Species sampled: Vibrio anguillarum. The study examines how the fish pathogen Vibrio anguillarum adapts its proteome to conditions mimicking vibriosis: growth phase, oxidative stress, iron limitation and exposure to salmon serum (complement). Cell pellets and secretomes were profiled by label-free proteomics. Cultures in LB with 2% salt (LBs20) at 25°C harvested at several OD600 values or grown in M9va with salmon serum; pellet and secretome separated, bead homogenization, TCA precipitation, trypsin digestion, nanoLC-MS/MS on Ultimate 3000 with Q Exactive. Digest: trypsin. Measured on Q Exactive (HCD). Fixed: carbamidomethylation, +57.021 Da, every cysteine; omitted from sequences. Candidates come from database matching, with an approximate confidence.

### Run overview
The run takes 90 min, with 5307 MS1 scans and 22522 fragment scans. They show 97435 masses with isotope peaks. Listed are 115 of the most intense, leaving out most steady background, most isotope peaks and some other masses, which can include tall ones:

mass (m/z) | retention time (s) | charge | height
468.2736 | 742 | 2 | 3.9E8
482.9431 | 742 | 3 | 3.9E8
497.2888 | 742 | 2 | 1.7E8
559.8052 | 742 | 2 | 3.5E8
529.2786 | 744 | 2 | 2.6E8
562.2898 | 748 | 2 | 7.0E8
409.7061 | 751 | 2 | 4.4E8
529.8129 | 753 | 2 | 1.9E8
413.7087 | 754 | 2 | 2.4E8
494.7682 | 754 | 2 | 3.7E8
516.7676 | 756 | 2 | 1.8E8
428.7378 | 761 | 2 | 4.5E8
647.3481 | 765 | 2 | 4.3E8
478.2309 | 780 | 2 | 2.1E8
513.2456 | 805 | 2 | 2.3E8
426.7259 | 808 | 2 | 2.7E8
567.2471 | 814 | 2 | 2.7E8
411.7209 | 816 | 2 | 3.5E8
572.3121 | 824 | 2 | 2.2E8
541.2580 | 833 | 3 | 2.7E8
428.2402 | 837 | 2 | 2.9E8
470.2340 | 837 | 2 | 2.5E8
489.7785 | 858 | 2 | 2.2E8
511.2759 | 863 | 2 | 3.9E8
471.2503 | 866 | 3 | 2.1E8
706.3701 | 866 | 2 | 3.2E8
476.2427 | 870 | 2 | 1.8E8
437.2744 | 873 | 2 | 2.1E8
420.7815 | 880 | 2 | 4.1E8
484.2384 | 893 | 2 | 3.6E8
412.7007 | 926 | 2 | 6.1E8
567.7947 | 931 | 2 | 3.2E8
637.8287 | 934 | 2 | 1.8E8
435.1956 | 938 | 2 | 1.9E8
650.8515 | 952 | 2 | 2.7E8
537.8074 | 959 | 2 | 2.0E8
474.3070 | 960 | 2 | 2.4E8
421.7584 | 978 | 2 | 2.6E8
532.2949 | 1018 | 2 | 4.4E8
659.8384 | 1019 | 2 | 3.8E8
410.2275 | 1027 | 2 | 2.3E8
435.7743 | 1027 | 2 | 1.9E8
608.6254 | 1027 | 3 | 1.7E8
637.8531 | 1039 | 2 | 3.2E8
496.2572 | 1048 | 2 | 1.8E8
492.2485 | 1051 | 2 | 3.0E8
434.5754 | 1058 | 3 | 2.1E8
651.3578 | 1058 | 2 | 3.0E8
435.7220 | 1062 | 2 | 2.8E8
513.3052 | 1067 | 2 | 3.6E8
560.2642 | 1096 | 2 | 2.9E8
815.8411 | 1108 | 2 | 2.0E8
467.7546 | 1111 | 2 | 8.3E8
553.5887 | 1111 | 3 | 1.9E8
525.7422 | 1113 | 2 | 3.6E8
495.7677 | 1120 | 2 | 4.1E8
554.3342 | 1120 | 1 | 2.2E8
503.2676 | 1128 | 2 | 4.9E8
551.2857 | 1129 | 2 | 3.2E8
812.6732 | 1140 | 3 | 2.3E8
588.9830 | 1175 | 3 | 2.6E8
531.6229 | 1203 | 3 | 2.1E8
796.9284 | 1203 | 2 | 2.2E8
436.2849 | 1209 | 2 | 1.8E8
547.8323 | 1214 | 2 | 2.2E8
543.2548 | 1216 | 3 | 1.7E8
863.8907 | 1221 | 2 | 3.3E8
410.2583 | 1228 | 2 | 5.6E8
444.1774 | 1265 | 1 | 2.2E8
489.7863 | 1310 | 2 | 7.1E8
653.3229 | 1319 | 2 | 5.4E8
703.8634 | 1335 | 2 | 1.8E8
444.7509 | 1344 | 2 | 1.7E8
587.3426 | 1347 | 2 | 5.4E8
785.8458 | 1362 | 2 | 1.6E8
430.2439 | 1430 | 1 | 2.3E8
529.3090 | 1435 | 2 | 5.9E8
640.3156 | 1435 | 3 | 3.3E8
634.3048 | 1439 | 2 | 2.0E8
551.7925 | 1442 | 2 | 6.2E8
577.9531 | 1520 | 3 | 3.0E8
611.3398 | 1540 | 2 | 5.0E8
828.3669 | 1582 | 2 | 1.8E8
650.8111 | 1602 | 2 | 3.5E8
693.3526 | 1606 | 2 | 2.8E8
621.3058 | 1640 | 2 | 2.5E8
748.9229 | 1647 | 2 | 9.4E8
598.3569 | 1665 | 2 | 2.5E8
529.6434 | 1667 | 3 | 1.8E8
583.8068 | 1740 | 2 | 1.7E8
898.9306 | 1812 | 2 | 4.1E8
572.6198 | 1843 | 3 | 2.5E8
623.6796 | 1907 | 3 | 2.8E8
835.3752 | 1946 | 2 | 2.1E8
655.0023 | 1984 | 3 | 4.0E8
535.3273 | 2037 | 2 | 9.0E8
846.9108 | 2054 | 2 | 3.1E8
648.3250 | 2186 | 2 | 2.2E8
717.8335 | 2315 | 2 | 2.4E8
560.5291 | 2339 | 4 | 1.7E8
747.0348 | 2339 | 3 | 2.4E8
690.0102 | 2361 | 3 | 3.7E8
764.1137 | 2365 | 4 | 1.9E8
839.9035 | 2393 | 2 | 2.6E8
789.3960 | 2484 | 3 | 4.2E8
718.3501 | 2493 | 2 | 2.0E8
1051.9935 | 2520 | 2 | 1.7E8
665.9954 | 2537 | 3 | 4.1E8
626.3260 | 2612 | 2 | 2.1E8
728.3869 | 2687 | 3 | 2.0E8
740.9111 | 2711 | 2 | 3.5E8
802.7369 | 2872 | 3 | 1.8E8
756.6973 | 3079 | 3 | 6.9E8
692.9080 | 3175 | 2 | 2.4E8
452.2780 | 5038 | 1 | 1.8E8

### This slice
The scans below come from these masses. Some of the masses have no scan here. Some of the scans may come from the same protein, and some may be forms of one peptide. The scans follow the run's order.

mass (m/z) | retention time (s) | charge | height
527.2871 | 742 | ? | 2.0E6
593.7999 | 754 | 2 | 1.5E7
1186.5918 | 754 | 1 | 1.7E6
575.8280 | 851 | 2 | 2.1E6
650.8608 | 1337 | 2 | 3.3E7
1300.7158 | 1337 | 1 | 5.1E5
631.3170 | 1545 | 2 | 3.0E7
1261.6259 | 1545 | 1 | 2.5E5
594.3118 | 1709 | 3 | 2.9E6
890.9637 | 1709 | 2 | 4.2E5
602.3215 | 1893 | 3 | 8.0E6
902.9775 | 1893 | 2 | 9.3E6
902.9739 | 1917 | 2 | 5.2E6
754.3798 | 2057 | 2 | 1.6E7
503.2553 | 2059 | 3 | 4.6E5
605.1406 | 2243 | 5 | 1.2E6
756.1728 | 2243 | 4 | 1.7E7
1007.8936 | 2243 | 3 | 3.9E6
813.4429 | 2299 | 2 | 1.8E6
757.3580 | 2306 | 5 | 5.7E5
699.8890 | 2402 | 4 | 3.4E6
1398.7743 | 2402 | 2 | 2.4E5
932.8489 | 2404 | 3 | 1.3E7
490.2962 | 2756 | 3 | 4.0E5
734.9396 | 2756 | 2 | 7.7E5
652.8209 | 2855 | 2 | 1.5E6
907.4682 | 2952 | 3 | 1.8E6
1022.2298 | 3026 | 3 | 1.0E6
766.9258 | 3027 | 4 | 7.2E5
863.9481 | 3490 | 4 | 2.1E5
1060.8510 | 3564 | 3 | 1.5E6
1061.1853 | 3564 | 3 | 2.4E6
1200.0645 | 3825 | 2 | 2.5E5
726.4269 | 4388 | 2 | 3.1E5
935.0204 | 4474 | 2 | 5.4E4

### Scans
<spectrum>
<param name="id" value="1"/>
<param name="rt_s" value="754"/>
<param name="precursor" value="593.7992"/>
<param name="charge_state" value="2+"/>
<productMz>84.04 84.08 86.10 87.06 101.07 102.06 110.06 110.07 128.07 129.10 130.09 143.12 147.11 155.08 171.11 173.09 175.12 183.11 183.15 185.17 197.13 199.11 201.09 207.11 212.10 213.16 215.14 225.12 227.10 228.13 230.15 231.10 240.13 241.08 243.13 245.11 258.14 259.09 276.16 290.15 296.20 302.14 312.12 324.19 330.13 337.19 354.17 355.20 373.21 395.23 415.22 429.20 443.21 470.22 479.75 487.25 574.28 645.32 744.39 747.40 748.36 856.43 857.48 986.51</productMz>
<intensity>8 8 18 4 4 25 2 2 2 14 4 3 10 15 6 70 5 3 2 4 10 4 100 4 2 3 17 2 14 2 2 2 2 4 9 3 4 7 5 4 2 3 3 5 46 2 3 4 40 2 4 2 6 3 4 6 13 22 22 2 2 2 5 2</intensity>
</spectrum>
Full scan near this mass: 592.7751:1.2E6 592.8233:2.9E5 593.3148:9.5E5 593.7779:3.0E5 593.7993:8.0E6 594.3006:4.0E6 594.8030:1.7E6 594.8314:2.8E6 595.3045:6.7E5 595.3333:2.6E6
Putative peptide: AEEIVASNPEK - 90%
Source protein: Cysteine synthase (cysK, A0A191W2I1)
Marked peaks: 147.11 [y1], 276.16 [y2], 373.21 [y3], 487.25 [y4], 574.28 [y5], 645.32 [y6], 744.39 [y7], 857.48 [y8], 986.51 [y9], 201.09 [b2], 330.13 [b3], 443.21 [b4], 129.10 [y1-H2O], 130.09 [y1-NH3], 258.14 [y2-H2O], 355.20 [y3-H2O], 470.22 [y4-NH3], 312.12 [b3-H2O], 173.09 [a2], 302.14 [a3], 415.22 [a4], 143.12 [VA-CO internal], 171.11 [VA internal], 185.17 [IV-CO internal], 199.11 [PE-CO internal], 212.10 [NP internal], 213.16 [IV internal], 215.14 [EI-CO internal], 225.12 [EI-H2O internal], 227.10 [PE internal], 231.10 [EE-CO internal], 241.08 [EE-H2O internal], 243.13 [EI internal], 259.09 [EE internal], 84.04 [E-H2O immonium], 84.08 [K-NH3 immonium], 86.10 [L/I immonium], 87.06 [N immonium], 102.06 [E immonium]

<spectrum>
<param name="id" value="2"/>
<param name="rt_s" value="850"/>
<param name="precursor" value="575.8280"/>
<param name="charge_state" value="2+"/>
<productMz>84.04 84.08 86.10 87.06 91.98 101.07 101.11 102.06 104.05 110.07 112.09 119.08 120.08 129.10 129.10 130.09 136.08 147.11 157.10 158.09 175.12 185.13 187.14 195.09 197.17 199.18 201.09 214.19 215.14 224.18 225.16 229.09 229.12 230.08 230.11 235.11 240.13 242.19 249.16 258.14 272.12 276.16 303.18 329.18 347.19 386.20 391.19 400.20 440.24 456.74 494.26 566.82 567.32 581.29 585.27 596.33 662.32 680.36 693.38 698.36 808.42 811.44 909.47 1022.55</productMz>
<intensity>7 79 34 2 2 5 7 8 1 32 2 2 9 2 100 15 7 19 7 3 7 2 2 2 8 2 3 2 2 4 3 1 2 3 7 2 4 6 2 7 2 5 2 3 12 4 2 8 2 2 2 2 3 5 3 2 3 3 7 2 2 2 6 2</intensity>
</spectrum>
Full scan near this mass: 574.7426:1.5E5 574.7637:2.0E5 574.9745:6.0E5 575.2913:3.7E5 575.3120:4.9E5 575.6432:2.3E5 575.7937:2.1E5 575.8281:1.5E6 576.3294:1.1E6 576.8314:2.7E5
Putative peptide: KLTQVSFAEK - 99%
Source protein: Acetylornithine aminotransferase (argD, A0AAW4ARM7)
Marked peaks: 147.11 [y1], 276.16 [y2], 347.19 [y3], 494.26 [y4], 581.29 [y5], 680.36 [y6], 808.42 [y7], 909.47 [y8], 1022.55 [y9], 242.19 [b2], 129.10 [y1-H2O], 130.09 [y1-NH3], 258.14 [y2-H2O], 329.18 [y3-H2O], 224.18 [b2-H2O], 225.16 [b2-NH3], 101.11 [a1], 214.19 [a2], 566.82 [parent-H2O^2], 567.32 [parent-NH3^2], 84.04 [E-H2O immonium], 84.08 [K-NH3 immonium], 86.10 [L/I immonium], 101.07 [Q immonium], 102.06 [E immonium], 120.08 [F immonium]

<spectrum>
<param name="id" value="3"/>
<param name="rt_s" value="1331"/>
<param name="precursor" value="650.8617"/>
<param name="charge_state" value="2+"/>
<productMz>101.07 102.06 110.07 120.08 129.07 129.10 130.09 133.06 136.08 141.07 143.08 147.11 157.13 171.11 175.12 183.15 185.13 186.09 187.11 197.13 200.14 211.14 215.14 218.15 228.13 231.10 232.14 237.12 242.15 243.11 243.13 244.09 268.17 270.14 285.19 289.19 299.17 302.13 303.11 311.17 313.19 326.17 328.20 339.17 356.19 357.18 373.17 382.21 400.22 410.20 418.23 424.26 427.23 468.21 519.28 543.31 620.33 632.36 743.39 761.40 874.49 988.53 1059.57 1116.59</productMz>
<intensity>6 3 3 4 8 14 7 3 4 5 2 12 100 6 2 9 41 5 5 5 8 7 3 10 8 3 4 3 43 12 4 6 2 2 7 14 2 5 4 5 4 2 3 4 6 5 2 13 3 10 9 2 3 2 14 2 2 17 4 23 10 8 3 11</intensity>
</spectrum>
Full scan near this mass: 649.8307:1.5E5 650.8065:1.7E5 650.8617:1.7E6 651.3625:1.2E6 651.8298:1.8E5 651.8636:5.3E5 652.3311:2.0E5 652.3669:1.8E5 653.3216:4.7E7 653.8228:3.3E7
Putative peptide: ALGANLELTEAAK - 99%
Source protein: Cysteine synthase (cysK, A0A191W2I1)
Marked peaks: 147.11 [y1], 218.15 [y2], 289.19 [y3], 418.23 [y4], 519.28 [y5], 632.36 [y6], 761.40 [y7], 874.49 [y8], 988.53 [y9], 1059.57 [y10], 1116.59 [y11], 185.13 [b2], 242.15 [b3], 313.19 [b4], 427.23 [b5], 129.10 [y1-H2O], 130.09 [y1-NH3], 200.14 [y2-H2O], 400.22 [y4-H2O], 743.39 [y7-H2O], 410.20 [b5-NH3], 157.13 [a2], 285.19 [a4], 101.07 [GA-CO internal], 129.07 [GA internal], 143.08 [AA internal], 171.11 [LG internal], 186.09 [AN internal], 197.13 [LT-H2O internal], 215.14 [LT internal], 228.13 [NL internal], 231.10 [TE internal], 243.11 [GAN internal], 243.13 [LE internal], 299.17 [ANL internal], 302.13 [TEA internal], 339.17 [NLE-H2O internal], 356.19 [LGAN internal], 357.18 [NLE internal], 373.17 [TEAA internal], 102.06 [E immonium]

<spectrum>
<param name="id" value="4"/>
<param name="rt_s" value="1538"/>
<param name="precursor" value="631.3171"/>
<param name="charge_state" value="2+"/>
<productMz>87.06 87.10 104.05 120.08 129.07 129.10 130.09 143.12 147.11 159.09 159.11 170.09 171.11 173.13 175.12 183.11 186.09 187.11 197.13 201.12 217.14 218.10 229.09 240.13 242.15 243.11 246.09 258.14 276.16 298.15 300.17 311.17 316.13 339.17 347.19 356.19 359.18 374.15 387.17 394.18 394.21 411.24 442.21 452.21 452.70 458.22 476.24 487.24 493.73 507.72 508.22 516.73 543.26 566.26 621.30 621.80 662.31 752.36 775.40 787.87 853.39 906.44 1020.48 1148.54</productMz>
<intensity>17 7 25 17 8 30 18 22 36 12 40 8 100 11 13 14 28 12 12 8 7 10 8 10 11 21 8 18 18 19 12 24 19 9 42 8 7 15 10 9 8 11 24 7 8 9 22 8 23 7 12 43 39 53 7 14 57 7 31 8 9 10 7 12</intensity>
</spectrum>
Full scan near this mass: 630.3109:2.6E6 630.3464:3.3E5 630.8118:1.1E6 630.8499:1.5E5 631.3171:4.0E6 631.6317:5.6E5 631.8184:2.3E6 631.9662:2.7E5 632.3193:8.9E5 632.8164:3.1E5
Putative peptide: IGANMIWEAEK - 99%
Source protein: Cysteine synthase (cysK, A0A191W2I1)
Marked peaks: 147.11 [y1], 276.16 [y2], 347.19 [y3], 476.24 [y4], 662.31 [y5], 775.40 [y6], 906.44 [y7], 1020.48 [y8], 1148.54 [y10], 171.11 [b2], 242.15 [b3], 356.19 [b4], 487.24 [b5], 129.10 [y1-H2O], 130.09 [y1-NH3], 258.14 [y2-H2O], 458.22 [y4-H2O], 566.26 [y10-NH3^2], 339.17 [b4-NH3], 143.12 [a2], 129.07 [GA internal], 186.09 [AN internal], 218.10 [NM-CO internal], 243.11 [GAN internal], 246.09 [NM internal], 300.17 [IW internal], 316.13 [WE internal], 359.18 [NMI internal], 374.15 [GANM internal], 387.17 [WEA internal], 87.06 [N immonium], 104.05 [M immonium], 159.09 [W immonium]

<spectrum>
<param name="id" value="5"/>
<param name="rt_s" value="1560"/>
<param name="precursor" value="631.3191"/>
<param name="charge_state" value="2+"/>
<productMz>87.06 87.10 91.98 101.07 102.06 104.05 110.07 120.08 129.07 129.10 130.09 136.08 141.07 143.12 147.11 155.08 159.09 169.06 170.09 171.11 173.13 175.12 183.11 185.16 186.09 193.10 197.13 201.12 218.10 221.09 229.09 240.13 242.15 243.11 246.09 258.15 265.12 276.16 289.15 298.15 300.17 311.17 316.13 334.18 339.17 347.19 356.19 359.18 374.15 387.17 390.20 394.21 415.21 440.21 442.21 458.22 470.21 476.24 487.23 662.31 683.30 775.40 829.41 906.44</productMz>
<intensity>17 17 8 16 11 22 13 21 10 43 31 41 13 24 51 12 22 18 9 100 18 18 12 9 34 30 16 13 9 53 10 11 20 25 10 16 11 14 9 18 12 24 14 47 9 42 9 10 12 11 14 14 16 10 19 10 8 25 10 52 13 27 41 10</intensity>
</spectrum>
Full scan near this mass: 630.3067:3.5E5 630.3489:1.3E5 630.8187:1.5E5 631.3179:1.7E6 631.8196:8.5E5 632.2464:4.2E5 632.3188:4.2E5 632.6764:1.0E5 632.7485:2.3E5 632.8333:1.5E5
Same precursor as scan 4 and at about the same time. Shared peaks include scan 4's b5, y1, y2, y3, y4, y5, y6 and y7.
Putative peptide: IGANMIWEAEK - 99%
Source protein: Cysteine synthase (cysK, A0A191W2I1)
Marked peaks: 147.11 [y1], 276.16 [y2], 347.19 [y3], 476.24 [y4], 662.31 [y5], 775.40 [y6], 906.44 [y7], 171.11 [b2], 242.15 [b3], 356.19 [b4], 487.23 [b5], 129.10 [y1-H2O], 130.09 [y1-NH3], 258.15 [y2-H2O], 458.22 [y4-H2O], 339.17 [b4-NH3], 470.21 [b5-NH3], 143.12 [a2], 243.11 [GAN internal], 359.18 [NMI internal], 374.15 [GANM internal], 387.17 [WEA internal], 87.06 [N immonium], 102.06 [E immonium], 104.05 [M immonium], 159.09 [W immonium]

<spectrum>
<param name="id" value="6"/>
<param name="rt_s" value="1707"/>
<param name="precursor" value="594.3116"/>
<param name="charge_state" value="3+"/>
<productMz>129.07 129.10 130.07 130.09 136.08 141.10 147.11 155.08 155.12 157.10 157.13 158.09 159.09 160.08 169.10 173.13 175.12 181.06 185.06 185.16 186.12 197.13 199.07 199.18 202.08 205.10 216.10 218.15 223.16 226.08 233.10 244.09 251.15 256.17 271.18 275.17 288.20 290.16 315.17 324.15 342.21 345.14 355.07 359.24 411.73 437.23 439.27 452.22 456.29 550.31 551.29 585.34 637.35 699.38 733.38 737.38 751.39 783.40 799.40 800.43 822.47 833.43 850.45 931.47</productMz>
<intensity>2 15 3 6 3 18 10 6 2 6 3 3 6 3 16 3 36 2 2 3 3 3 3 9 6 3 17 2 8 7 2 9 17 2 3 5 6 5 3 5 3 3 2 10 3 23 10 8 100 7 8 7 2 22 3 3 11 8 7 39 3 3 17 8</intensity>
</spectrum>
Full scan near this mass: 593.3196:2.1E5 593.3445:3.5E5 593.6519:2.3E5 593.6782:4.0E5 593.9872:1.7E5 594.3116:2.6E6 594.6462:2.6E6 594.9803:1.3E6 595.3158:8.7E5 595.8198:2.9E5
Putative peptide: LWHLSNVMTNEPALR - 99%
Source protein: Acetylornithine aminotransferase (argD, A0AAW4ARM7)
Marked peaks: 175.12 [y1], 288.20 [y2], 359.24 [y3], 456.29 [y4], 585.34 [y5], 699.38 [y6], 800.43 [y7], 931.47 [y8], 437.23 [b3], 550.31 [b4], 637.35 [b5], 751.39 [b6], 850.45 [b7], 158.09 [y1-NH3], 271.18 [y2-NH3], 342.21 [y3-NH3], 439.27 [y4-NH3], 783.40 [y7-NH3], 733.38 [b6-H2O], 833.43 [b7-NH3], 822.47 [a7], 141.10 [PA-CO internal], 169.10 [PA internal], 202.08 [SN internal], 205.10 [MT-CO internal], 216.10 [TN internal], 223.16 [HL-CO internal], 226.08 [NE-H2O internal], 233.10 [MT internal], 244.09 [NE internal], 251.15 [HL internal], 315.17 [LSN internal], 324.15 [WH internal], 345.14 [TNE internal], 452.22 [HLSN internal], 159.09 [W immonium]

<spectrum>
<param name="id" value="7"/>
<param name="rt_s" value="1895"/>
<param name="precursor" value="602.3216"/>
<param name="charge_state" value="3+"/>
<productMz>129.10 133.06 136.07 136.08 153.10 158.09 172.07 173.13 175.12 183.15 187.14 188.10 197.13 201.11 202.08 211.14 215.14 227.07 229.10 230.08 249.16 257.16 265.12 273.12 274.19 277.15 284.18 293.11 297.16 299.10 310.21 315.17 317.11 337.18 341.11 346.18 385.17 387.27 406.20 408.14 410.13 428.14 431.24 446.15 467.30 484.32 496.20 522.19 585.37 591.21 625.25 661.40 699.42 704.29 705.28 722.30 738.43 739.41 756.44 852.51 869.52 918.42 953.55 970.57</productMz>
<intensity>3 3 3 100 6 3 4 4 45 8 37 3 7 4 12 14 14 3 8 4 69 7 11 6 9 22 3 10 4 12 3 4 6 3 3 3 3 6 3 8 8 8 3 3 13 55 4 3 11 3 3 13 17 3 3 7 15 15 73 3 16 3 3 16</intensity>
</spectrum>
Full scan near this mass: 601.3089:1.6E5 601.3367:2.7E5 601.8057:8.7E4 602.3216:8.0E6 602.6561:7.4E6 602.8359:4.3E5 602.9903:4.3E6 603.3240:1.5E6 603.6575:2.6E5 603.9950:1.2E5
Putative peptide: IYEDNSLTIGNTPLVR - 99%
Source protein: Cysteine synthase (cysK, A0A191W2I1)
Marked peaks: 175.12 [y1], 274.19 [y2], 387.27 [y3], 484.32 [y4], 585.37 [y5], 699.42 [y6], 756.44 [y7], 869.52 [y8], 970.57 [y9], 277.15 [b2], 406.20 [b3], 722.30 [b6], 158.09 [y1-NH3], 257.16 [y2-NH3], 467.30 [y4-NH3], 284.18 [y5-H2O^2], 738.43 [y7-H2O], 739.41 [y7-NH3], 953.55 [y9-NH3], 704.29 [b6-H2O], 705.28 [b6-NH3], 918.42 [b8-H2O], 249.16 [a2], 172.07 [GN internal], 183.15 [PL-CO internal], 187.14 [LT-CO internal], 197.13 [LT-H2O internal], 202.08 [NS internal], 211.14 [PL internal], 215.14 [LT internal], 230.08 [DN internal], 265.12 [YE-CO internal], 273.12 [GNT internal], 293.11 [YE internal], 297.16 [NSL-H2O internal], 299.10 [DNS-H2O internal], 310.21 [PLV internal], 315.17 [NSL internal], 317.11 [DNS internal], 408.14 [YED internal], 446.15 [EDNS internal], 522.19 [YEDN internal], 136.08 [Y immonium]

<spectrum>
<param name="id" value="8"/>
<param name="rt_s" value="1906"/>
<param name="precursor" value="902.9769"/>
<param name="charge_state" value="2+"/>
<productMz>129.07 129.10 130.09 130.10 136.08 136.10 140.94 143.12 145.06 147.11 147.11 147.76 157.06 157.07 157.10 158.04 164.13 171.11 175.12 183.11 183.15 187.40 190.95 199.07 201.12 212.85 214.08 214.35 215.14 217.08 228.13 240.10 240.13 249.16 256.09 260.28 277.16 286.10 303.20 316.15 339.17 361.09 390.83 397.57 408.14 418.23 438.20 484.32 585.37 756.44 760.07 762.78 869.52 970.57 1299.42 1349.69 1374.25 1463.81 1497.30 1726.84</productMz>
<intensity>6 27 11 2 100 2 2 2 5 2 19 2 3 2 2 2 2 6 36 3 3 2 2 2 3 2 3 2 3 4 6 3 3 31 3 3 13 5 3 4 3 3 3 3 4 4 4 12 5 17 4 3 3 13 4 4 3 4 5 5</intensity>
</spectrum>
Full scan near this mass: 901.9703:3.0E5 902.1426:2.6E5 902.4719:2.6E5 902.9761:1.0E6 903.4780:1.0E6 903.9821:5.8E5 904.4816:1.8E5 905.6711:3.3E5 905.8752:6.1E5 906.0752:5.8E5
Same neutral mass as scan 7, in a different charge state and at about the same time. Recurring here: scan 7's b2, y1, y4, y5, y7, y8 and y9.
Putative peptide: IYEDNSLTIGNTPLVR - 90%
Source protein: Cysteine synthase (cysK, A0A191W2I1)
Marked peaks: 175.12 [y1], 484.32 [y4], 585.37 [y5], 756.44 [y7], 869.52 [y8], 970.57 [y9], 277.16 [b2], 249.16 [a2], 143.12 [IG-CO internal], 171.11 [IG internal], 183.11 [SL-H2O internal], 201.12 [SL internal], 215.14 [LT internal], 408.14 [YED internal], 136.08 [Y immonium]

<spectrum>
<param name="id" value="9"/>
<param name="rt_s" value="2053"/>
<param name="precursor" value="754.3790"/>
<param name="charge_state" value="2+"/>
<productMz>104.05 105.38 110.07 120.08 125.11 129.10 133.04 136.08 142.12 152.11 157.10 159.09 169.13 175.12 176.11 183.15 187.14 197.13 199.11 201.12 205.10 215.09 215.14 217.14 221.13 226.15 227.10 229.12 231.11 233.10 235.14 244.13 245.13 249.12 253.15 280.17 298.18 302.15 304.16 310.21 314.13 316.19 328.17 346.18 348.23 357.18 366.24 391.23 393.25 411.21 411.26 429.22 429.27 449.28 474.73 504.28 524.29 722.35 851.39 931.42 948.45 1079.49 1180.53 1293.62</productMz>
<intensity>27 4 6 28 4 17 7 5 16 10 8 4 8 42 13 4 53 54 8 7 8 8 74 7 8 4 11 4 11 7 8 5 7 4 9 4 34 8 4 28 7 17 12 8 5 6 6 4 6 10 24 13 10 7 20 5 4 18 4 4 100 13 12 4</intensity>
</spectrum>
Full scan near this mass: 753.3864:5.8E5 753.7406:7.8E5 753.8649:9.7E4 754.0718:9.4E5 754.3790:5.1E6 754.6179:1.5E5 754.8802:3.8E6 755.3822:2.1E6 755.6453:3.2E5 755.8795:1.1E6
Putative peptide: LTLTMPESMSLER - 99%
Source protein: Cysteine synthase (cysK, A0A191W2I1)
Marked peaks: 175.12 [y1], 304.16 [y2], 504.28 [y4], 722.35 [y6], 851.39 [y7], 948.45 [y8], 474.73 [y8^2], 1079.49 [y9], 1180.53 [y10], 1293.62 [y11], 215.14 [b2], 429.27 [b4], 931.42 [y8-NH3], 197.13 [b2-H2O], 310.21 [b3-H2O], 411.26 [b4-H2O], 187.14 [a2], 199.11 [PE-CO internal], 201.12 [SL internal], 205.10 [TM-CO internal], 215.09 [TM-H2O internal], 227.10 [PE internal], 233.10 [TM internal], 298.18 [TLT-H2O internal], 314.13 [PES internal], 316.19 [TLT internal], 328.17 [LTM-H2O internal], 346.18 [LTM internal], 104.05 [M immonium]

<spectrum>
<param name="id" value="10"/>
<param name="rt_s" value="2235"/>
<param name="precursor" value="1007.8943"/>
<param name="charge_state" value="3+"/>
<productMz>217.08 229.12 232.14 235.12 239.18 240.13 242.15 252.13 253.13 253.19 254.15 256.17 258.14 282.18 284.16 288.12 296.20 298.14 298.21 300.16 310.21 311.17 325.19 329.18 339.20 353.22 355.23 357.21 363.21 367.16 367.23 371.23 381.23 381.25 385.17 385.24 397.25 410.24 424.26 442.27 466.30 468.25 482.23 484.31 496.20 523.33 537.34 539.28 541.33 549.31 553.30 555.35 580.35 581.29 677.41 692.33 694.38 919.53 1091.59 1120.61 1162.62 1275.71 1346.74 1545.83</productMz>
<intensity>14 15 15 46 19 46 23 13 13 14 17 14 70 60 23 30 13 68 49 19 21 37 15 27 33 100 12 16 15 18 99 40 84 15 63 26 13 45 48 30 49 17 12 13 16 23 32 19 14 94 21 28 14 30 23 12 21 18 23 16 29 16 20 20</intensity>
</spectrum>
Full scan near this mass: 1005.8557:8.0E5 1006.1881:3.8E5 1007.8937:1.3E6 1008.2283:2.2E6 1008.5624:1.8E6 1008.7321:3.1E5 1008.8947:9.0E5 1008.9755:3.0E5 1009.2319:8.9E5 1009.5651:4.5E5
Putative peptide: AIISVAVEPAESPVIAQALAGDEIKPAPHK - 90%
Source protein: Cysteine synthase (cysK, A0A191W2I1)
Marked peaks: 381.23 [y3], 549.31 [y5], 677.41 [y6], 919.53 [y8], 1091.59 [y10], 1162.62 [y11], 1275.71 [y12], 1346.74 [y13], 1545.83 [y15], 298.21 [b3], 385.24 [b4], 484.31 [b5], 555.35 [b6], 363.21 [y3-H2O], 367.23 [b4-H2O], 466.30 [b5-H2O], 537.34 [b6-H2O], 240.13 [SVA-H2O internal], 242.15 [LAG internal], 256.17 [ALA internal], 258.14 [SVA internal], 284.16 [SPV internal], 288.12 [AES internal], 298.14 [EPA internal], 300.16 [AVE internal], 310.21 [PVI internal], 353.22 [EIK-H2O internal], 357.21 [SVAV internal], 371.23 [EIK internal], 381.25 [PVIA internal], 385.17 [PAES internal], 397.25 [SPVI internal], 482.23 [PAESP internal], 580.35 [PVIAQA internal], 581.29 [PAESPV internal]

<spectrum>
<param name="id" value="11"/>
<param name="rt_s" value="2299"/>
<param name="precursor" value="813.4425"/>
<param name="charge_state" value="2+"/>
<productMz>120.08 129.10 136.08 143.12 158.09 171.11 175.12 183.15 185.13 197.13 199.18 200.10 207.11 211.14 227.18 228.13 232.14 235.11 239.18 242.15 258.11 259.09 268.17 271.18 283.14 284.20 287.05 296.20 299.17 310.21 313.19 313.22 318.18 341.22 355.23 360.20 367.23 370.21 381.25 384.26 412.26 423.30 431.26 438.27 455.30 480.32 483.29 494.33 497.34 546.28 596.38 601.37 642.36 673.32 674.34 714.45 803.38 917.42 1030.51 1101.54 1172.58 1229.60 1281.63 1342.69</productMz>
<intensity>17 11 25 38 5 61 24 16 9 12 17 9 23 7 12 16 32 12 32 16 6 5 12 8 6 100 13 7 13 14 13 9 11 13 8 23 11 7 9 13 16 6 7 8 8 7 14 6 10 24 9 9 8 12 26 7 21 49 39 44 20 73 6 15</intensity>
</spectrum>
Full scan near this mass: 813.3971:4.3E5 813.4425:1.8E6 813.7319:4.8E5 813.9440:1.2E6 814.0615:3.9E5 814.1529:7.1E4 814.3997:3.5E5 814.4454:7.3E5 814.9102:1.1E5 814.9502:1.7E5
Putative peptide: GLLLGAALNEQWQGR - 99%
Source protein: Acetylornithine aminotransferase (argD, A0AAW4ARM7)
Marked peaks: 175.12 [y1], 232.14 [y2], 360.20 [y3], 546.28 [y4], 674.34 [y5], 803.38 [y6], 917.42 [y7], 1030.51 [y8], 1101.54 [y9], 1172.58 [y10], 1229.60 [y11], 1342.69 [y12], 171.11 [b2], 284.20 [b3], 596.38 [b7], 158.09 [y1-NH3], 143.12 [a2], 185.13 [AL internal], 199.18 [LL-CO internal], 200.10 [GAA internal], 227.18 [LL internal], 228.13 [LN internal], 242.15 [LGA internal], 258.11 [EQ internal], 299.17 [ALN internal], 313.19 [LGAA internal], 355.23 [LLGA internal], 370.21 [AALN internal]

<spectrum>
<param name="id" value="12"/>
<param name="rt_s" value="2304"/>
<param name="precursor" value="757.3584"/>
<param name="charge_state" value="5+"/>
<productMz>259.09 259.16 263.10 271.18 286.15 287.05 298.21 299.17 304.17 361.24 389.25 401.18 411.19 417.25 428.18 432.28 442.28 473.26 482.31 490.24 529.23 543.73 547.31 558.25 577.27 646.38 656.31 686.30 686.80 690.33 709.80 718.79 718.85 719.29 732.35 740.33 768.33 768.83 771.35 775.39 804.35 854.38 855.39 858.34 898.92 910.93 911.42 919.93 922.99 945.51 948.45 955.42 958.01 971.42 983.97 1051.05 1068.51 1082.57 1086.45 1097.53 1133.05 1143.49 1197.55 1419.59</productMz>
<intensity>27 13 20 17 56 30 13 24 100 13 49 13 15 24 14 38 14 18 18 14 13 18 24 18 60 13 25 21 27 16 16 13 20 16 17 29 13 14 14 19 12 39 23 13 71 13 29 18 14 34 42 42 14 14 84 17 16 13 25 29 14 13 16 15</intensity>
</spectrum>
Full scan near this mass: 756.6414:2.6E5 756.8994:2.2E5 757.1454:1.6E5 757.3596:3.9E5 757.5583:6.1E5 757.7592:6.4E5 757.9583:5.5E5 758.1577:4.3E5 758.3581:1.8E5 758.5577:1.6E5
Putative peptide: VWDQQGHEYIDFAGGIAVSCLGHCHPAMVDAITK - 99%
Source protein: Acetylornithine aminotransferase (argD, A0AAW4ARM7)
Marked peaks: 361.24 [y3], 432.28 [y4], 547.31 [y5], 646.38 [y6], 945.51 [y9], 473.26 [y9^2], 1082.57 [y10], 690.33 [y12^2], 718.85 [y13^2], 775.39 [y14^2], 855.39 [y15^2], 898.92 [y16^2], 948.45 [y17^2], 983.97 [y18^2], 656.31 [y18^3], 1097.53 [y21^2], 1133.05 [y22^2], 286.15 [b2], 401.18 [b3], 1143.49 [b9], 686.30 [b11^2], 299.17 [AGGI internal], 686.80 [b11^2 iso1]

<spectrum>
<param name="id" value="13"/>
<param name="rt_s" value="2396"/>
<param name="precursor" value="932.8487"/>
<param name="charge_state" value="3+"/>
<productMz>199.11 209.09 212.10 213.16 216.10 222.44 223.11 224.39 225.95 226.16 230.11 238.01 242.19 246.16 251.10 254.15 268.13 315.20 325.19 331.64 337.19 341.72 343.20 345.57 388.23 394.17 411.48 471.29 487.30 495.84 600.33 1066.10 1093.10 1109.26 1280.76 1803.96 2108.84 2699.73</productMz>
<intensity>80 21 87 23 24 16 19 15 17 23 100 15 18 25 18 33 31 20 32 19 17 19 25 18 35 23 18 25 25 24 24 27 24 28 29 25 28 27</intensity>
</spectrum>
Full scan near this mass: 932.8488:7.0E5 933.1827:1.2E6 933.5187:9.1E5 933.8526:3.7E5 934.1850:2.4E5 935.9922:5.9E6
Putative peptide: AGTLKPGVELVEPTSGNTGVALAFVAAAR - 60%; else other - 40%
Source protein: Cysteine synthase (cysK, A0A191W2I1), if the peptide is right
Marked peaks: 246.16 [y2], 388.23 [y4], 487.30 [y5], 230.11 [b3], 343.20 [b4], 471.29 [b5], 212.10 [b3-H2O], 325.19 [b4-H2O], 315.20 [a4], 254.15 [PGV internal]

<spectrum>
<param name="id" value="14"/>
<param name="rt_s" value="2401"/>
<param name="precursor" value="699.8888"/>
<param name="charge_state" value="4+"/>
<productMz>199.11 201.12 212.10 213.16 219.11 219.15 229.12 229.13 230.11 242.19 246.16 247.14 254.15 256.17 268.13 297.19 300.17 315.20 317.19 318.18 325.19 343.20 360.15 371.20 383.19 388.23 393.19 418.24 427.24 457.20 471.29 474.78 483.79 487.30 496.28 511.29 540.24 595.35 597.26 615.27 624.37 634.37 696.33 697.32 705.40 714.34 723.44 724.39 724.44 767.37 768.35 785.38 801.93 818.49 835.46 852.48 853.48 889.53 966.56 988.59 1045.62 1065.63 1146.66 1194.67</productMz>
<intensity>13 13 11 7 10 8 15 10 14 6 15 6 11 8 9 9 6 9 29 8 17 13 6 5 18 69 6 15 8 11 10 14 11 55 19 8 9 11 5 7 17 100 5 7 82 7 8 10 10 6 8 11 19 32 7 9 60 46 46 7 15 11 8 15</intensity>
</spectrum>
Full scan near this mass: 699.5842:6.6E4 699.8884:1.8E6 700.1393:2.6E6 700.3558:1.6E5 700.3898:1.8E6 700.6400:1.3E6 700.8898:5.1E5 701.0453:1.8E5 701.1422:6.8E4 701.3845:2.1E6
Putative peptide: AGTLKPGVELVEPTSGNTGVALAFVAAAR - 99%
Source protein: Cysteine synthase (cysK, A0A191W2I1)
Marked peaks: 246.16 [y2], 317.19 [y3], 388.23 [y4], 487.30 [y5], 634.37 [y6], 705.40 [y7], 818.49 [y8], 889.53 [y9], 988.59 [y10], 1045.62 [y11], 1146.66 [y12], 801.93 [y17^2], 230.11 [b3], 343.20 [b4], 471.29 [b5], 724.44 [b8], 853.48 [b9], 427.24 [b9^2], 966.56 [b10], 483.79 [b10^2], 1065.63 [b11], 1194.67 [b12], 229.13 [y2-NH3], 300.17 [y3-NH3], 371.20 [y4-NH3], 212.10 [b3-H2O], 325.19 [b4-H2O], 835.46 [b9-H2O], 418.24 [b9-H2O^2], 474.78 [b10-H2O^2], 315.20 [a4], 199.11 [PT internal], 201.12 [VE-CO internal], 213.16 [LV internal], 219.11 [AF internal], 219.15 [FV-CO internal], 229.12 [VE internal], 242.19 [LK internal], 247.14 [FV internal], 254.15 [PGV internal], 256.17 [ALA internal], 318.18 [AFV internal], 360.15 [TSGN internal], 383.19 [PGVE internal], 457.20 [PTSGN internal], 496.28 [PGVEL internal], 595.35 [PGVELV internal]

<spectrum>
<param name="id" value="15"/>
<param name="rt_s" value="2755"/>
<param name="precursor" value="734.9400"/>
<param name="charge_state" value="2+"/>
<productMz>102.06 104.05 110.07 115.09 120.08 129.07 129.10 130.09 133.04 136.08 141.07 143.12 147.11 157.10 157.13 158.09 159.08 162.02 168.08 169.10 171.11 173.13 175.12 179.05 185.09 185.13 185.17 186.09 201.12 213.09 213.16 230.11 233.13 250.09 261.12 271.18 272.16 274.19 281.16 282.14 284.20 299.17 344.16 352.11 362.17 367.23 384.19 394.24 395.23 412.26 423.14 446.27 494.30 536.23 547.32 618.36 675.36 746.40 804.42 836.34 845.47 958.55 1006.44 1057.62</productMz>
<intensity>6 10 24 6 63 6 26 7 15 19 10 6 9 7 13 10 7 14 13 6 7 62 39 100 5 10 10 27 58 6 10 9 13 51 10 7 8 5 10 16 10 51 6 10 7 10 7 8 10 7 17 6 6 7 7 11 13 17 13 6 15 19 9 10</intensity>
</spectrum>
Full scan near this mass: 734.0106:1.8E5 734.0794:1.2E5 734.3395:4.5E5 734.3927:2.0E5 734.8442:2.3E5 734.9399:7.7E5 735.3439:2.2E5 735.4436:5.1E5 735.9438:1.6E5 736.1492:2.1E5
Putative peptide: QGLLVLVAGMNVVR - 99%
Source protein: Acetylornithine aminotransferase (argD, A0AAW4ARM7)
Marked peaks: 175.12 [y1], 274.19 [y2], 675.36 [y6], 746.40 [y7], 845.47 [y8], 958.55 [y9], 1057.62 [y10], 186.09 [b2], 299.17 [b3], 412.26 [b4], 168.08 [b2-H2O], 281.16 [b3-H2O], 282.14 [b3-NH3], 394.24 [b4-H2O], 395.23 [b4-NH3], 494.30 [b5-NH3], 158.09 [a2], 271.18 [a3], 284.20 [GLL internal], 104.05 [M immonium]

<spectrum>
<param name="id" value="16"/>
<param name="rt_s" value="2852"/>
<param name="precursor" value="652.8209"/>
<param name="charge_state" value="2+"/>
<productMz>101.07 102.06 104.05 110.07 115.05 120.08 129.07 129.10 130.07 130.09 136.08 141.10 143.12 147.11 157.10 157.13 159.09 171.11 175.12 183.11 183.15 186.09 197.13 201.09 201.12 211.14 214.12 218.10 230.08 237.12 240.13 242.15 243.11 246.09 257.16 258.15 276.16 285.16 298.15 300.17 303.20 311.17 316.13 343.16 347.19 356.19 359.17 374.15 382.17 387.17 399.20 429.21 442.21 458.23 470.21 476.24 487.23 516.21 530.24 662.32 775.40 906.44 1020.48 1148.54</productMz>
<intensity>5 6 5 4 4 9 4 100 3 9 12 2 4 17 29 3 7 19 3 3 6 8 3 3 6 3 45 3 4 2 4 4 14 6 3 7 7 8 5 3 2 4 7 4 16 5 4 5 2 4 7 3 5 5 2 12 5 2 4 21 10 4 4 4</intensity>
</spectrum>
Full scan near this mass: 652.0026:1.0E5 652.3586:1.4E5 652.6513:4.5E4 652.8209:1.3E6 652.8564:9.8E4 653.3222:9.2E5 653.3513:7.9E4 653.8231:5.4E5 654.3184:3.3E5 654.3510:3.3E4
Compared with scan 5, the neutral mass is about 43.00 Da heavier. Recurring here: that scan's y1, y2, y3, y4, y5, y6 and y7. Moved by the same mass: scan 5's b2 to 214.12, b3 to 285.16, b4 to 399.20, b5 to 530.24.
Putative peptide: [+43.0058]-IGANMIWEAEK - 90%
Source protein: Cysteine synthase (cysK, A0A191W2I1)
Marked peaks: 147.11 [y1], 276.16 [y2], 347.19 [y3], 476.24 [y4], 662.32 [y5], 775.40 [y6], 906.44 [y7], 1020.48 [y8], 1148.54 [y10], 157.10 [b1], 214.12 [b2], 285.16 [b3], 399.20 [b4], 530.24 [b5], 130.09 [y1-NH3], 258.15 [y2-H2O], 458.23 [y4-H2O], 382.17 [b4-NH3], 129.10 [a1], 257.16 [a3], 101.07 [GA-CO internal], 129.07 [GA internal], 186.09 [AN internal], 201.09 [EA internal], 218.10 [NM-CO internal], 243.11 [GAN internal], 246.09 [NM internal], 300.17 [IW internal], 316.13 [WE internal], 359.17 [NMI internal], 374.15 [GANM internal], 387.17 [WEA internal], 429.21 [IWE internal], 516.21 [WEAE internal], 102.06 [E immonium], 104.05 [M immonium], 159.09 [W immonium]

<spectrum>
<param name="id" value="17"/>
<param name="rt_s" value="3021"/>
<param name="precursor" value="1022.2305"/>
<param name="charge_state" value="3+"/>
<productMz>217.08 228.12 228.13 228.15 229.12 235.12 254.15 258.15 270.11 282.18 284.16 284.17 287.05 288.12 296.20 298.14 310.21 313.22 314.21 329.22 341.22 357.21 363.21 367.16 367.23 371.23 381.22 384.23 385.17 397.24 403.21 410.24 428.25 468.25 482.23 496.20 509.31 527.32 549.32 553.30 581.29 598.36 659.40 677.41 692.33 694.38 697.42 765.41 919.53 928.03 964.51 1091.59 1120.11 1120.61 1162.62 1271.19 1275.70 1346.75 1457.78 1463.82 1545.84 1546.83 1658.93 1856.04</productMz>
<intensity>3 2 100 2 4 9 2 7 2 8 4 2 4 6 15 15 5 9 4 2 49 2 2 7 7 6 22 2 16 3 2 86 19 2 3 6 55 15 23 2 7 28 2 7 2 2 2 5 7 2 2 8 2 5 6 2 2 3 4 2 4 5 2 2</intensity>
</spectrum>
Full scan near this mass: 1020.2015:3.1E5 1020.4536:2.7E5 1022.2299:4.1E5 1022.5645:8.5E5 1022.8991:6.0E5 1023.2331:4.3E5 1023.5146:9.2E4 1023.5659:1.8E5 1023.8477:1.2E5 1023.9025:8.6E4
Compared with scan 10, this peptide measures about 43.01 Da heavier. Shared peaks include that scan's y5, y6, y8, y10, y11, y12, y13 and y15. Moved by the same mass: that scan's b3 to 341.22, b4 to 428.25, b5 to 527.32, b6 to 598.36.
Putative peptide: [+43.0058]-AIISVAVEPAESPVIAQALAGDEIKPAPHK - 90%
Source protein: Cysteine synthase (cysK, A0A191W2I1)
Marked peaks: 284.17 [y2], 381.22 [y3], 549.32 [y5], 677.41 [y6], 919.53 [y8], 1091.59 [y10], 1162.62 [y11], 1275.70 [y12], 1346.75 [y13], 1545.84 [y15], 1658.93 [y16], 928.03 [y18^2], 1120.11 [y22^2], 228.13 [b2], 341.22 [b3], 428.25 [b4], 527.32 [b5], 598.36 [b6], 697.42 [b7], 363.21 [y3-H2O], 1457.78 [y14-NH3], 410.24 [b4-H2O], 509.31 [b5-H2O], 313.22 [a3], 217.08 [ES internal], 229.12 [VE internal], 235.12 [PH internal], 258.15 [SVA internal], 270.11 [AES-H2O internal], 284.16 [SPV internal], 288.12 [AES internal], 296.20 [IIS-H2O internal], 298.14 [EPA internal], 310.21 [PVI internal], 314.21 [IIS internal], 357.21 [SVAV internal], 371.23 [EIK internal], 384.23 [IAQA internal], 385.17 [PAES internal], 397.24 [SPVI internal], 403.21 [PAPH internal], 482.23 [PAESP internal], 581.29 [PAESPV internal], 1120.61 [y22^2 iso1], 1546.83 [y15 iso1]

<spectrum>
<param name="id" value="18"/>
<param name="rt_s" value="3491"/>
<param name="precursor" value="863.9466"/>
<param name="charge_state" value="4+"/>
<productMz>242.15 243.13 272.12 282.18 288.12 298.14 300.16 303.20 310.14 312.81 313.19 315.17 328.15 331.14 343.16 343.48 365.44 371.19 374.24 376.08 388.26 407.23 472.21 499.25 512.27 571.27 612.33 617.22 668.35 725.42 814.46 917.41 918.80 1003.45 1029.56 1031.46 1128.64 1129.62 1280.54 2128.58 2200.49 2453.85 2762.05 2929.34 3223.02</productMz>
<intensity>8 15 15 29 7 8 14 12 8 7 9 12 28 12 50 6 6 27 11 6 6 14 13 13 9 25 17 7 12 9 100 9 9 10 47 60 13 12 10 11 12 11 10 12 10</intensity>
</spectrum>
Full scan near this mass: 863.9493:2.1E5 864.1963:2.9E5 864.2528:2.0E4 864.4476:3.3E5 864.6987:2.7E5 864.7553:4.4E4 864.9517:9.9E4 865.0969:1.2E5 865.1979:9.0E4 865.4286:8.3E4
Putative peptide: VGTHGSTYGGNPLACAVAEAVVNVVSQPETLAGVK - 60%; else other - 40%
Source protein: Acetylornithine aminotransferase (argD, A0AAW4ARM7), if the peptide is right
Marked peaks: 303.20 [y3], 374.24 [y4], 814.46 [y8], 1029.56 [y10], 1128.64 [y11], 917.41 [b10], 1031.46 [b11], 242.15 [AVA internal], 272.12 [AEA internal], 282.18 [PLA internal], 300.16 [VAE internal], 310.14 [PET-H2O internal], 313.19 [VVN internal], 315.17 [VSQ internal], 328.15 [PET internal], 331.14 [CAV internal], 371.19 [AVAE internal], 512.27 [PETLA internal]

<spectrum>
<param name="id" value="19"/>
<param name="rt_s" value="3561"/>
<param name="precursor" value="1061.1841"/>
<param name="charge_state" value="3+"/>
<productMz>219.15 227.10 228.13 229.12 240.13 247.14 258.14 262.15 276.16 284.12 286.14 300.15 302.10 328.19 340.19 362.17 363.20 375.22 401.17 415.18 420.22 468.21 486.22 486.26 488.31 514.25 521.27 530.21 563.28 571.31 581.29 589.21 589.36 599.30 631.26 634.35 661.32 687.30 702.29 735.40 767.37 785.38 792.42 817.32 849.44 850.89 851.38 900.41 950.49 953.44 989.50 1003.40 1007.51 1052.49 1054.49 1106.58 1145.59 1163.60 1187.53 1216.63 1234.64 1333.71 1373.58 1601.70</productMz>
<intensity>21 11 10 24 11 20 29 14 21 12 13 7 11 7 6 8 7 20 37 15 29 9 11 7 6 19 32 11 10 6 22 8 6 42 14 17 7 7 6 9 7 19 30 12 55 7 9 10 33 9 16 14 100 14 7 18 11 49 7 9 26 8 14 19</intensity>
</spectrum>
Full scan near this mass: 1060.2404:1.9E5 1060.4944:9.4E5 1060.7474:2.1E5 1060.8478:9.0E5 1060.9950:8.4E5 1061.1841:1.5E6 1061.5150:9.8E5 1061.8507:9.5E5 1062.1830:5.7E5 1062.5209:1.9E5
Putative peptide: TTGPEIWDATDGEIDVFVAGVGTGGTLTGTSR with an M+1 precursor - 99%
Source protein: Cysteine synthase (cysK, A0A191W2I1)
Marked peaks: 262.15 [y2], 363.20 [y3], 420.22 [y4], 521.27 [y5], 634.35 [y6], 735.40 [y7], 792.42 [y8], 849.44 [y9], 950.49 [y10], 1007.51 [y11], 1106.58 [y12], 1163.60 [y13], 1234.64 [y14], 1333.71 [y15], 486.22 [b5], 599.30 [b6], 785.38 [b7], 900.41 [b8], 1187.53 [b11], 1373.58 [b13], 1601.70 [b15], 989.50 [y11-H2O], 1145.59 [y13-H2O], 1216.63 [y14-H2O], 468.21 [b5-H2O], 581.29 [b6-H2O], 767.37 [b7-H2O], 953.44 [b9-H2O], 1054.49 [b10-H2O], 571.31 [a6], 219.15 [VF-CO internal], 227.10 [PE internal], 228.13 [VAG internal], 229.12 [ID internal], 240.13 [VGT-H2O internal], 247.14 [VF internal], 258.14 [VGT internal], 284.12 [GPE internal], 300.15 [GEI internal], 302.10 [DGE internal], 328.19 [IDV internal], 340.19 [PEI internal], 362.17 [DVF internal], 415.18 [DGEI internal]

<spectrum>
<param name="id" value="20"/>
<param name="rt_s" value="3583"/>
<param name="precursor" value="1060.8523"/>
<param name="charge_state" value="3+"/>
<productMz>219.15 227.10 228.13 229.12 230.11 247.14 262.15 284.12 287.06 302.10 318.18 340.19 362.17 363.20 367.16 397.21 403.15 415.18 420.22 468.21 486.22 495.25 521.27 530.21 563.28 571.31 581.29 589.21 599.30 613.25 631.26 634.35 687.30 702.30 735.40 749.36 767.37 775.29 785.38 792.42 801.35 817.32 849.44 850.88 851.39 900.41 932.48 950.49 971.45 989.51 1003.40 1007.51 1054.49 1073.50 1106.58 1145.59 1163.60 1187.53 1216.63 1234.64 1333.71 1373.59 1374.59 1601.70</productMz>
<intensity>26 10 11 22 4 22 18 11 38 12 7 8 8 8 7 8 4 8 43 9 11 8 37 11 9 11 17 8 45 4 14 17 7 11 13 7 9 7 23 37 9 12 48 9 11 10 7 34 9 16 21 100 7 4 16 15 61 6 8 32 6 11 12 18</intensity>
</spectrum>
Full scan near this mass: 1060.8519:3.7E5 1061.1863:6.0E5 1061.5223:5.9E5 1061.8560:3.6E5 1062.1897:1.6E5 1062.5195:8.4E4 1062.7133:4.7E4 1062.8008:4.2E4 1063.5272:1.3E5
Putative peptide: TTGPEIWDATDGEIDVFVAGVGTGGTLTGTSR - 99%
Source protein: Cysteine synthase (cysK, A0A191W2I1)
Marked peaks: 262.15 [y2], 363.20 [y3], 420.22 [y4], 521.27 [y5], 634.35 [y6], 735.40 [y7], 792.42 [y8], 849.44 [y9], 950.49 [y10], 1007.51 [y11], 1106.58 [y12], 1163.60 [y13], 1234.64 [y14], 1333.71 [y15], 486.22 [b5], 599.30 [b6], 785.38 [b7], 900.41 [b8], 971.45 [b9], 1187.53 [b11], 1373.59 [b13], 1601.70 [b15], 932.48 [y10-H2O], 989.51 [y11-H2O], 495.25 [y11-H2O^2], 1145.59 [y13-H2O], 1216.63 [y14-H2O], 468.21 [b5-H2O], 581.29 [b6-H2O], 767.37 [b7-H2O], 1054.49 [b10-H2O], 571.31 [a6], 219.15 [VF-CO internal], 227.10 [PE internal], 228.13 [VAG internal], 229.12 [ID internal], 247.14 [VF internal], 284.12 [GPE internal], 302.10 [DGE internal], 318.18 [FVA internal], 340.19 [PEI internal], 362.17 [DVF internal], 397.21 [GPEI internal], 403.15 [DATD internal], 415.18 [DGEI internal], 1374.59 [b13 iso1]

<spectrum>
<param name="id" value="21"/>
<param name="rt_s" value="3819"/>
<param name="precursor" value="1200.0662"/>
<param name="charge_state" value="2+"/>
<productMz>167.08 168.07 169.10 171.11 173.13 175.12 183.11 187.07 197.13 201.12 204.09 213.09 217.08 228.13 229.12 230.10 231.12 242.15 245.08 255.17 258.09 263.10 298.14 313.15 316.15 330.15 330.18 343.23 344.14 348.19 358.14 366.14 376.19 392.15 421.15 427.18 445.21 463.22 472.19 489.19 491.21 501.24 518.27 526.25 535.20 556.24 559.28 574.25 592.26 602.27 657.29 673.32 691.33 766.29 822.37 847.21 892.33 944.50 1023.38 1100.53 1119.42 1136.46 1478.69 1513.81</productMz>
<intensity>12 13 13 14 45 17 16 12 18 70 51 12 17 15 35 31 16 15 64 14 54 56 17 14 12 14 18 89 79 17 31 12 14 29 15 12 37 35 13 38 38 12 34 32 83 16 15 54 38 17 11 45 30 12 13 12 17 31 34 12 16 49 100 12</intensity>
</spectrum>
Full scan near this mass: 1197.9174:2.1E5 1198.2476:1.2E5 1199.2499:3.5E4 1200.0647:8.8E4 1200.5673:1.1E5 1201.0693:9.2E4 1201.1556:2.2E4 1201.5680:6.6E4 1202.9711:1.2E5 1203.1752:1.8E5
Putative peptide: SLFDEVMVPCYNPMEMIPVK - 90%
Source protein: Acetylornithine aminotransferase (argD, A0AAW4ARM7)
Marked peaks: 343.23 [y3], 944.50 [y8], 1478.69 [y12], 201.12 [b2], 348.19 [b3], 463.22 [b4], 592.26 [b5], 691.33 [b6], 822.37 [b7], 183.11 [b2-H2O], 330.18 [b3-H2O], 445.21 [b4-H2O], 574.25 [b5-H2O], 673.32 [b6-H2O], 173.13 [a2], 344.14 [DEV internal], 358.14 [PME internal], 376.19 [LFD internal], 392.15 [FDE internal], 421.15 [PCY internal], 472.19 [NPME internal], 489.19 [PMEM internal], 491.21 [FDEV internal], 535.20 [PCYN internal], 602.27 [PMEMI internal]

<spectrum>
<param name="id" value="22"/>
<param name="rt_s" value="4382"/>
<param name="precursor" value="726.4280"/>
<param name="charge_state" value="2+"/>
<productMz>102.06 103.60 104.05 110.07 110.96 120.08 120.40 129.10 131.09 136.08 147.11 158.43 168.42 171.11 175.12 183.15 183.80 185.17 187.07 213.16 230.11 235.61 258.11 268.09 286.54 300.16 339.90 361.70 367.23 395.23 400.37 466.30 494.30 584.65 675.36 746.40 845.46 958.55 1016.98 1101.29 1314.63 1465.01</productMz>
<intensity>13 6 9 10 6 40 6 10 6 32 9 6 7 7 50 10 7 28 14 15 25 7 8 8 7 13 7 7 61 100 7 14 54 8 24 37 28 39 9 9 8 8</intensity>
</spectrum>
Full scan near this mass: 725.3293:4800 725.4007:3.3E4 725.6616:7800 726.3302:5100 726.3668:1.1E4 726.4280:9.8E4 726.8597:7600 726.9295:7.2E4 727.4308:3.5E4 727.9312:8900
Relative to scan 15, the neutral mass is about 17.02 Da lighter. The peaks in common include that scan's y1, y6, y7, y8 and y9. Shifted by that mass: that scan's b4 to 395.23.
Putative peptide: [-17.0265]-QGLLVLVAGMNVVR - 90%
Source protein: Acetylornithine aminotransferase (argD, A0AAW4ARM7)
Marked peaks: 175.12 [y1], 675.36 [y6], 746.40 [y7], 845.46 [y8], 958.55 [y9], 395.23 [b4], 494.30 [b5], 367.23 [a4], 466.30 [a5], 171.11 [GL internal], 185.17 [LV-CO internal], 213.16 [LV internal], 104.05 [M immonium]

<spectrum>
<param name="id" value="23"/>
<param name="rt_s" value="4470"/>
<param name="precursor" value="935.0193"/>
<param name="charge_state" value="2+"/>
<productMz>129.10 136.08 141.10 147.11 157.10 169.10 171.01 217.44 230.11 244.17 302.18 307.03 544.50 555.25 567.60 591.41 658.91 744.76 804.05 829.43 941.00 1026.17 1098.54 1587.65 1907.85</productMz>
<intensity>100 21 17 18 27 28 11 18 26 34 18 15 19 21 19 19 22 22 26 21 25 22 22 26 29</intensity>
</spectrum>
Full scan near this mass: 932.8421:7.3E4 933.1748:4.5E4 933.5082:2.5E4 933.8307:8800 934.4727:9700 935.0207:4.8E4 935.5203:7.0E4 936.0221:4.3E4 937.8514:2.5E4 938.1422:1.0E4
Putative peptide: unidentified

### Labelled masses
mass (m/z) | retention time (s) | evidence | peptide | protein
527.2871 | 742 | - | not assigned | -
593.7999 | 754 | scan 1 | AEEIVASNPEK | cysK
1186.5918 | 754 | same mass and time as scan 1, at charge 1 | AEEIVASNPEK | cysK
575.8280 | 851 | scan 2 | KLTQVSFAEK | argD
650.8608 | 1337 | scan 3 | ALGANLELTEAAK | cysK
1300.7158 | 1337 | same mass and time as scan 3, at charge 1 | ALGANLELTEAAK | cysK
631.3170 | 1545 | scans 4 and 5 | IGANMIWEAEK | cysK
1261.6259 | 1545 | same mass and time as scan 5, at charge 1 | IGANMIWEAEK | cysK
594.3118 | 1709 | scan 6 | LWHLSNVMTNEPALR | argD
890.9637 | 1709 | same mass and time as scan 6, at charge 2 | LWHLSNVMTNEPALR | argD
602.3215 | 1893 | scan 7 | IYEDNSLTIGNTPLVR | cysK
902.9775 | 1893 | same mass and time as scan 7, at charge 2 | IYEDNSLTIGNTPLVR | cysK
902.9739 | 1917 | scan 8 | IYEDNSLTIGNTPLVR | cysK
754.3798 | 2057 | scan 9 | LTLTMPESMSLER | cysK
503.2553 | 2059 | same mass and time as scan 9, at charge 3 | LTLTMPESMSLER | cysK
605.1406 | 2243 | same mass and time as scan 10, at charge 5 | AIISVAVEPAESPVIAQALAGDEIKPAPHK | cysK
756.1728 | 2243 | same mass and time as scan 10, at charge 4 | AIISVAVEPAESPVIAQALAGDEIKPAPHK | cysK
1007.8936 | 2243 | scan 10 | AIISVAVEPAESPVIAQALAGDEIKPAPHK | cysK
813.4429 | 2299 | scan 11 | GLLLGAALNEQWQGR | argD
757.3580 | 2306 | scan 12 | VWDQQGHEYIDFAGGIAVSCLGHCHPAMVDAITK | argD
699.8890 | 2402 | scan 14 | AGTLKPGVELVEPTSGNTGVALAFVAAAR | cysK
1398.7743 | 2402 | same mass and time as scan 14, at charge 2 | AGTLKPGVELVEPTSGNTGVALAFVAAAR | cysK
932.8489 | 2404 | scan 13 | AGTLKPGVELVEPTSGNTGVALAFVAAAR (uncertain) | cysK, if the peptide is right
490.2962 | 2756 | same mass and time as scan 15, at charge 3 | QGLLVLVAGMNVVR | argD
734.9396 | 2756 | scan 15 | QGLLVLVAGMNVVR | argD
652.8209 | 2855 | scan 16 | [+43.0058]-IGANMIWEAEK | cysK
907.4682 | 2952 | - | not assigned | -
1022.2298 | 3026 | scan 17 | [+43.0058]-AIISVAVEPAESPVIAQALAGDEIKPAPHK | cysK
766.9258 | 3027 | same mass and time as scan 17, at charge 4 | [+43.0058]-AIISVAVEPAESPVIAQALAGDEIKPAPHK | cysK
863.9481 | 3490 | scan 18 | VGTHGSTYGGNPLACAVAEAVVNVVSQPETLAGVK (uncertain) | argD, if the peptide is right
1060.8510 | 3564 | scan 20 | TTGPEIWDATDGEIDVFVAGVGTGGTLTGTSR | cysK
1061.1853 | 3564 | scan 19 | TTGPEIWDATDGEIDVFVAGVGTGGTLTGTSR with an M+1 precursor | cysK
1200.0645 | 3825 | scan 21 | SLFDEVMVPCYNPMEMIPVK | argD
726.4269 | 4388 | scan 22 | [-17.0265]-QGLLVLVAGMNVVR | argD
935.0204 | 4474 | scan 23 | not assigned | -

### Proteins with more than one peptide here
- Scans 1, 3, 4, 5, 7, 8, 9, 10, 14, 16, 17, 19 and 20: 8 peptides of Cysteine synthase (cysK, A0A191W2I1). These scans cover residues 4-19, 45-84, 88-100, 106-118, 127-137, 156-187 and 196-225 of its 322 residues. Scan 13 may belong here too.
- Scans 2, 6, 11, 12, 15, 21 and 22: 6 peptides of Acetylornithine aminotransferase (argD, A0AAW4ARM7). These scans cover residues 10-29, 35-68, 73-87, 91-100, 338-352 and 363-376 of its 403 residues. Scan 18 may belong here too.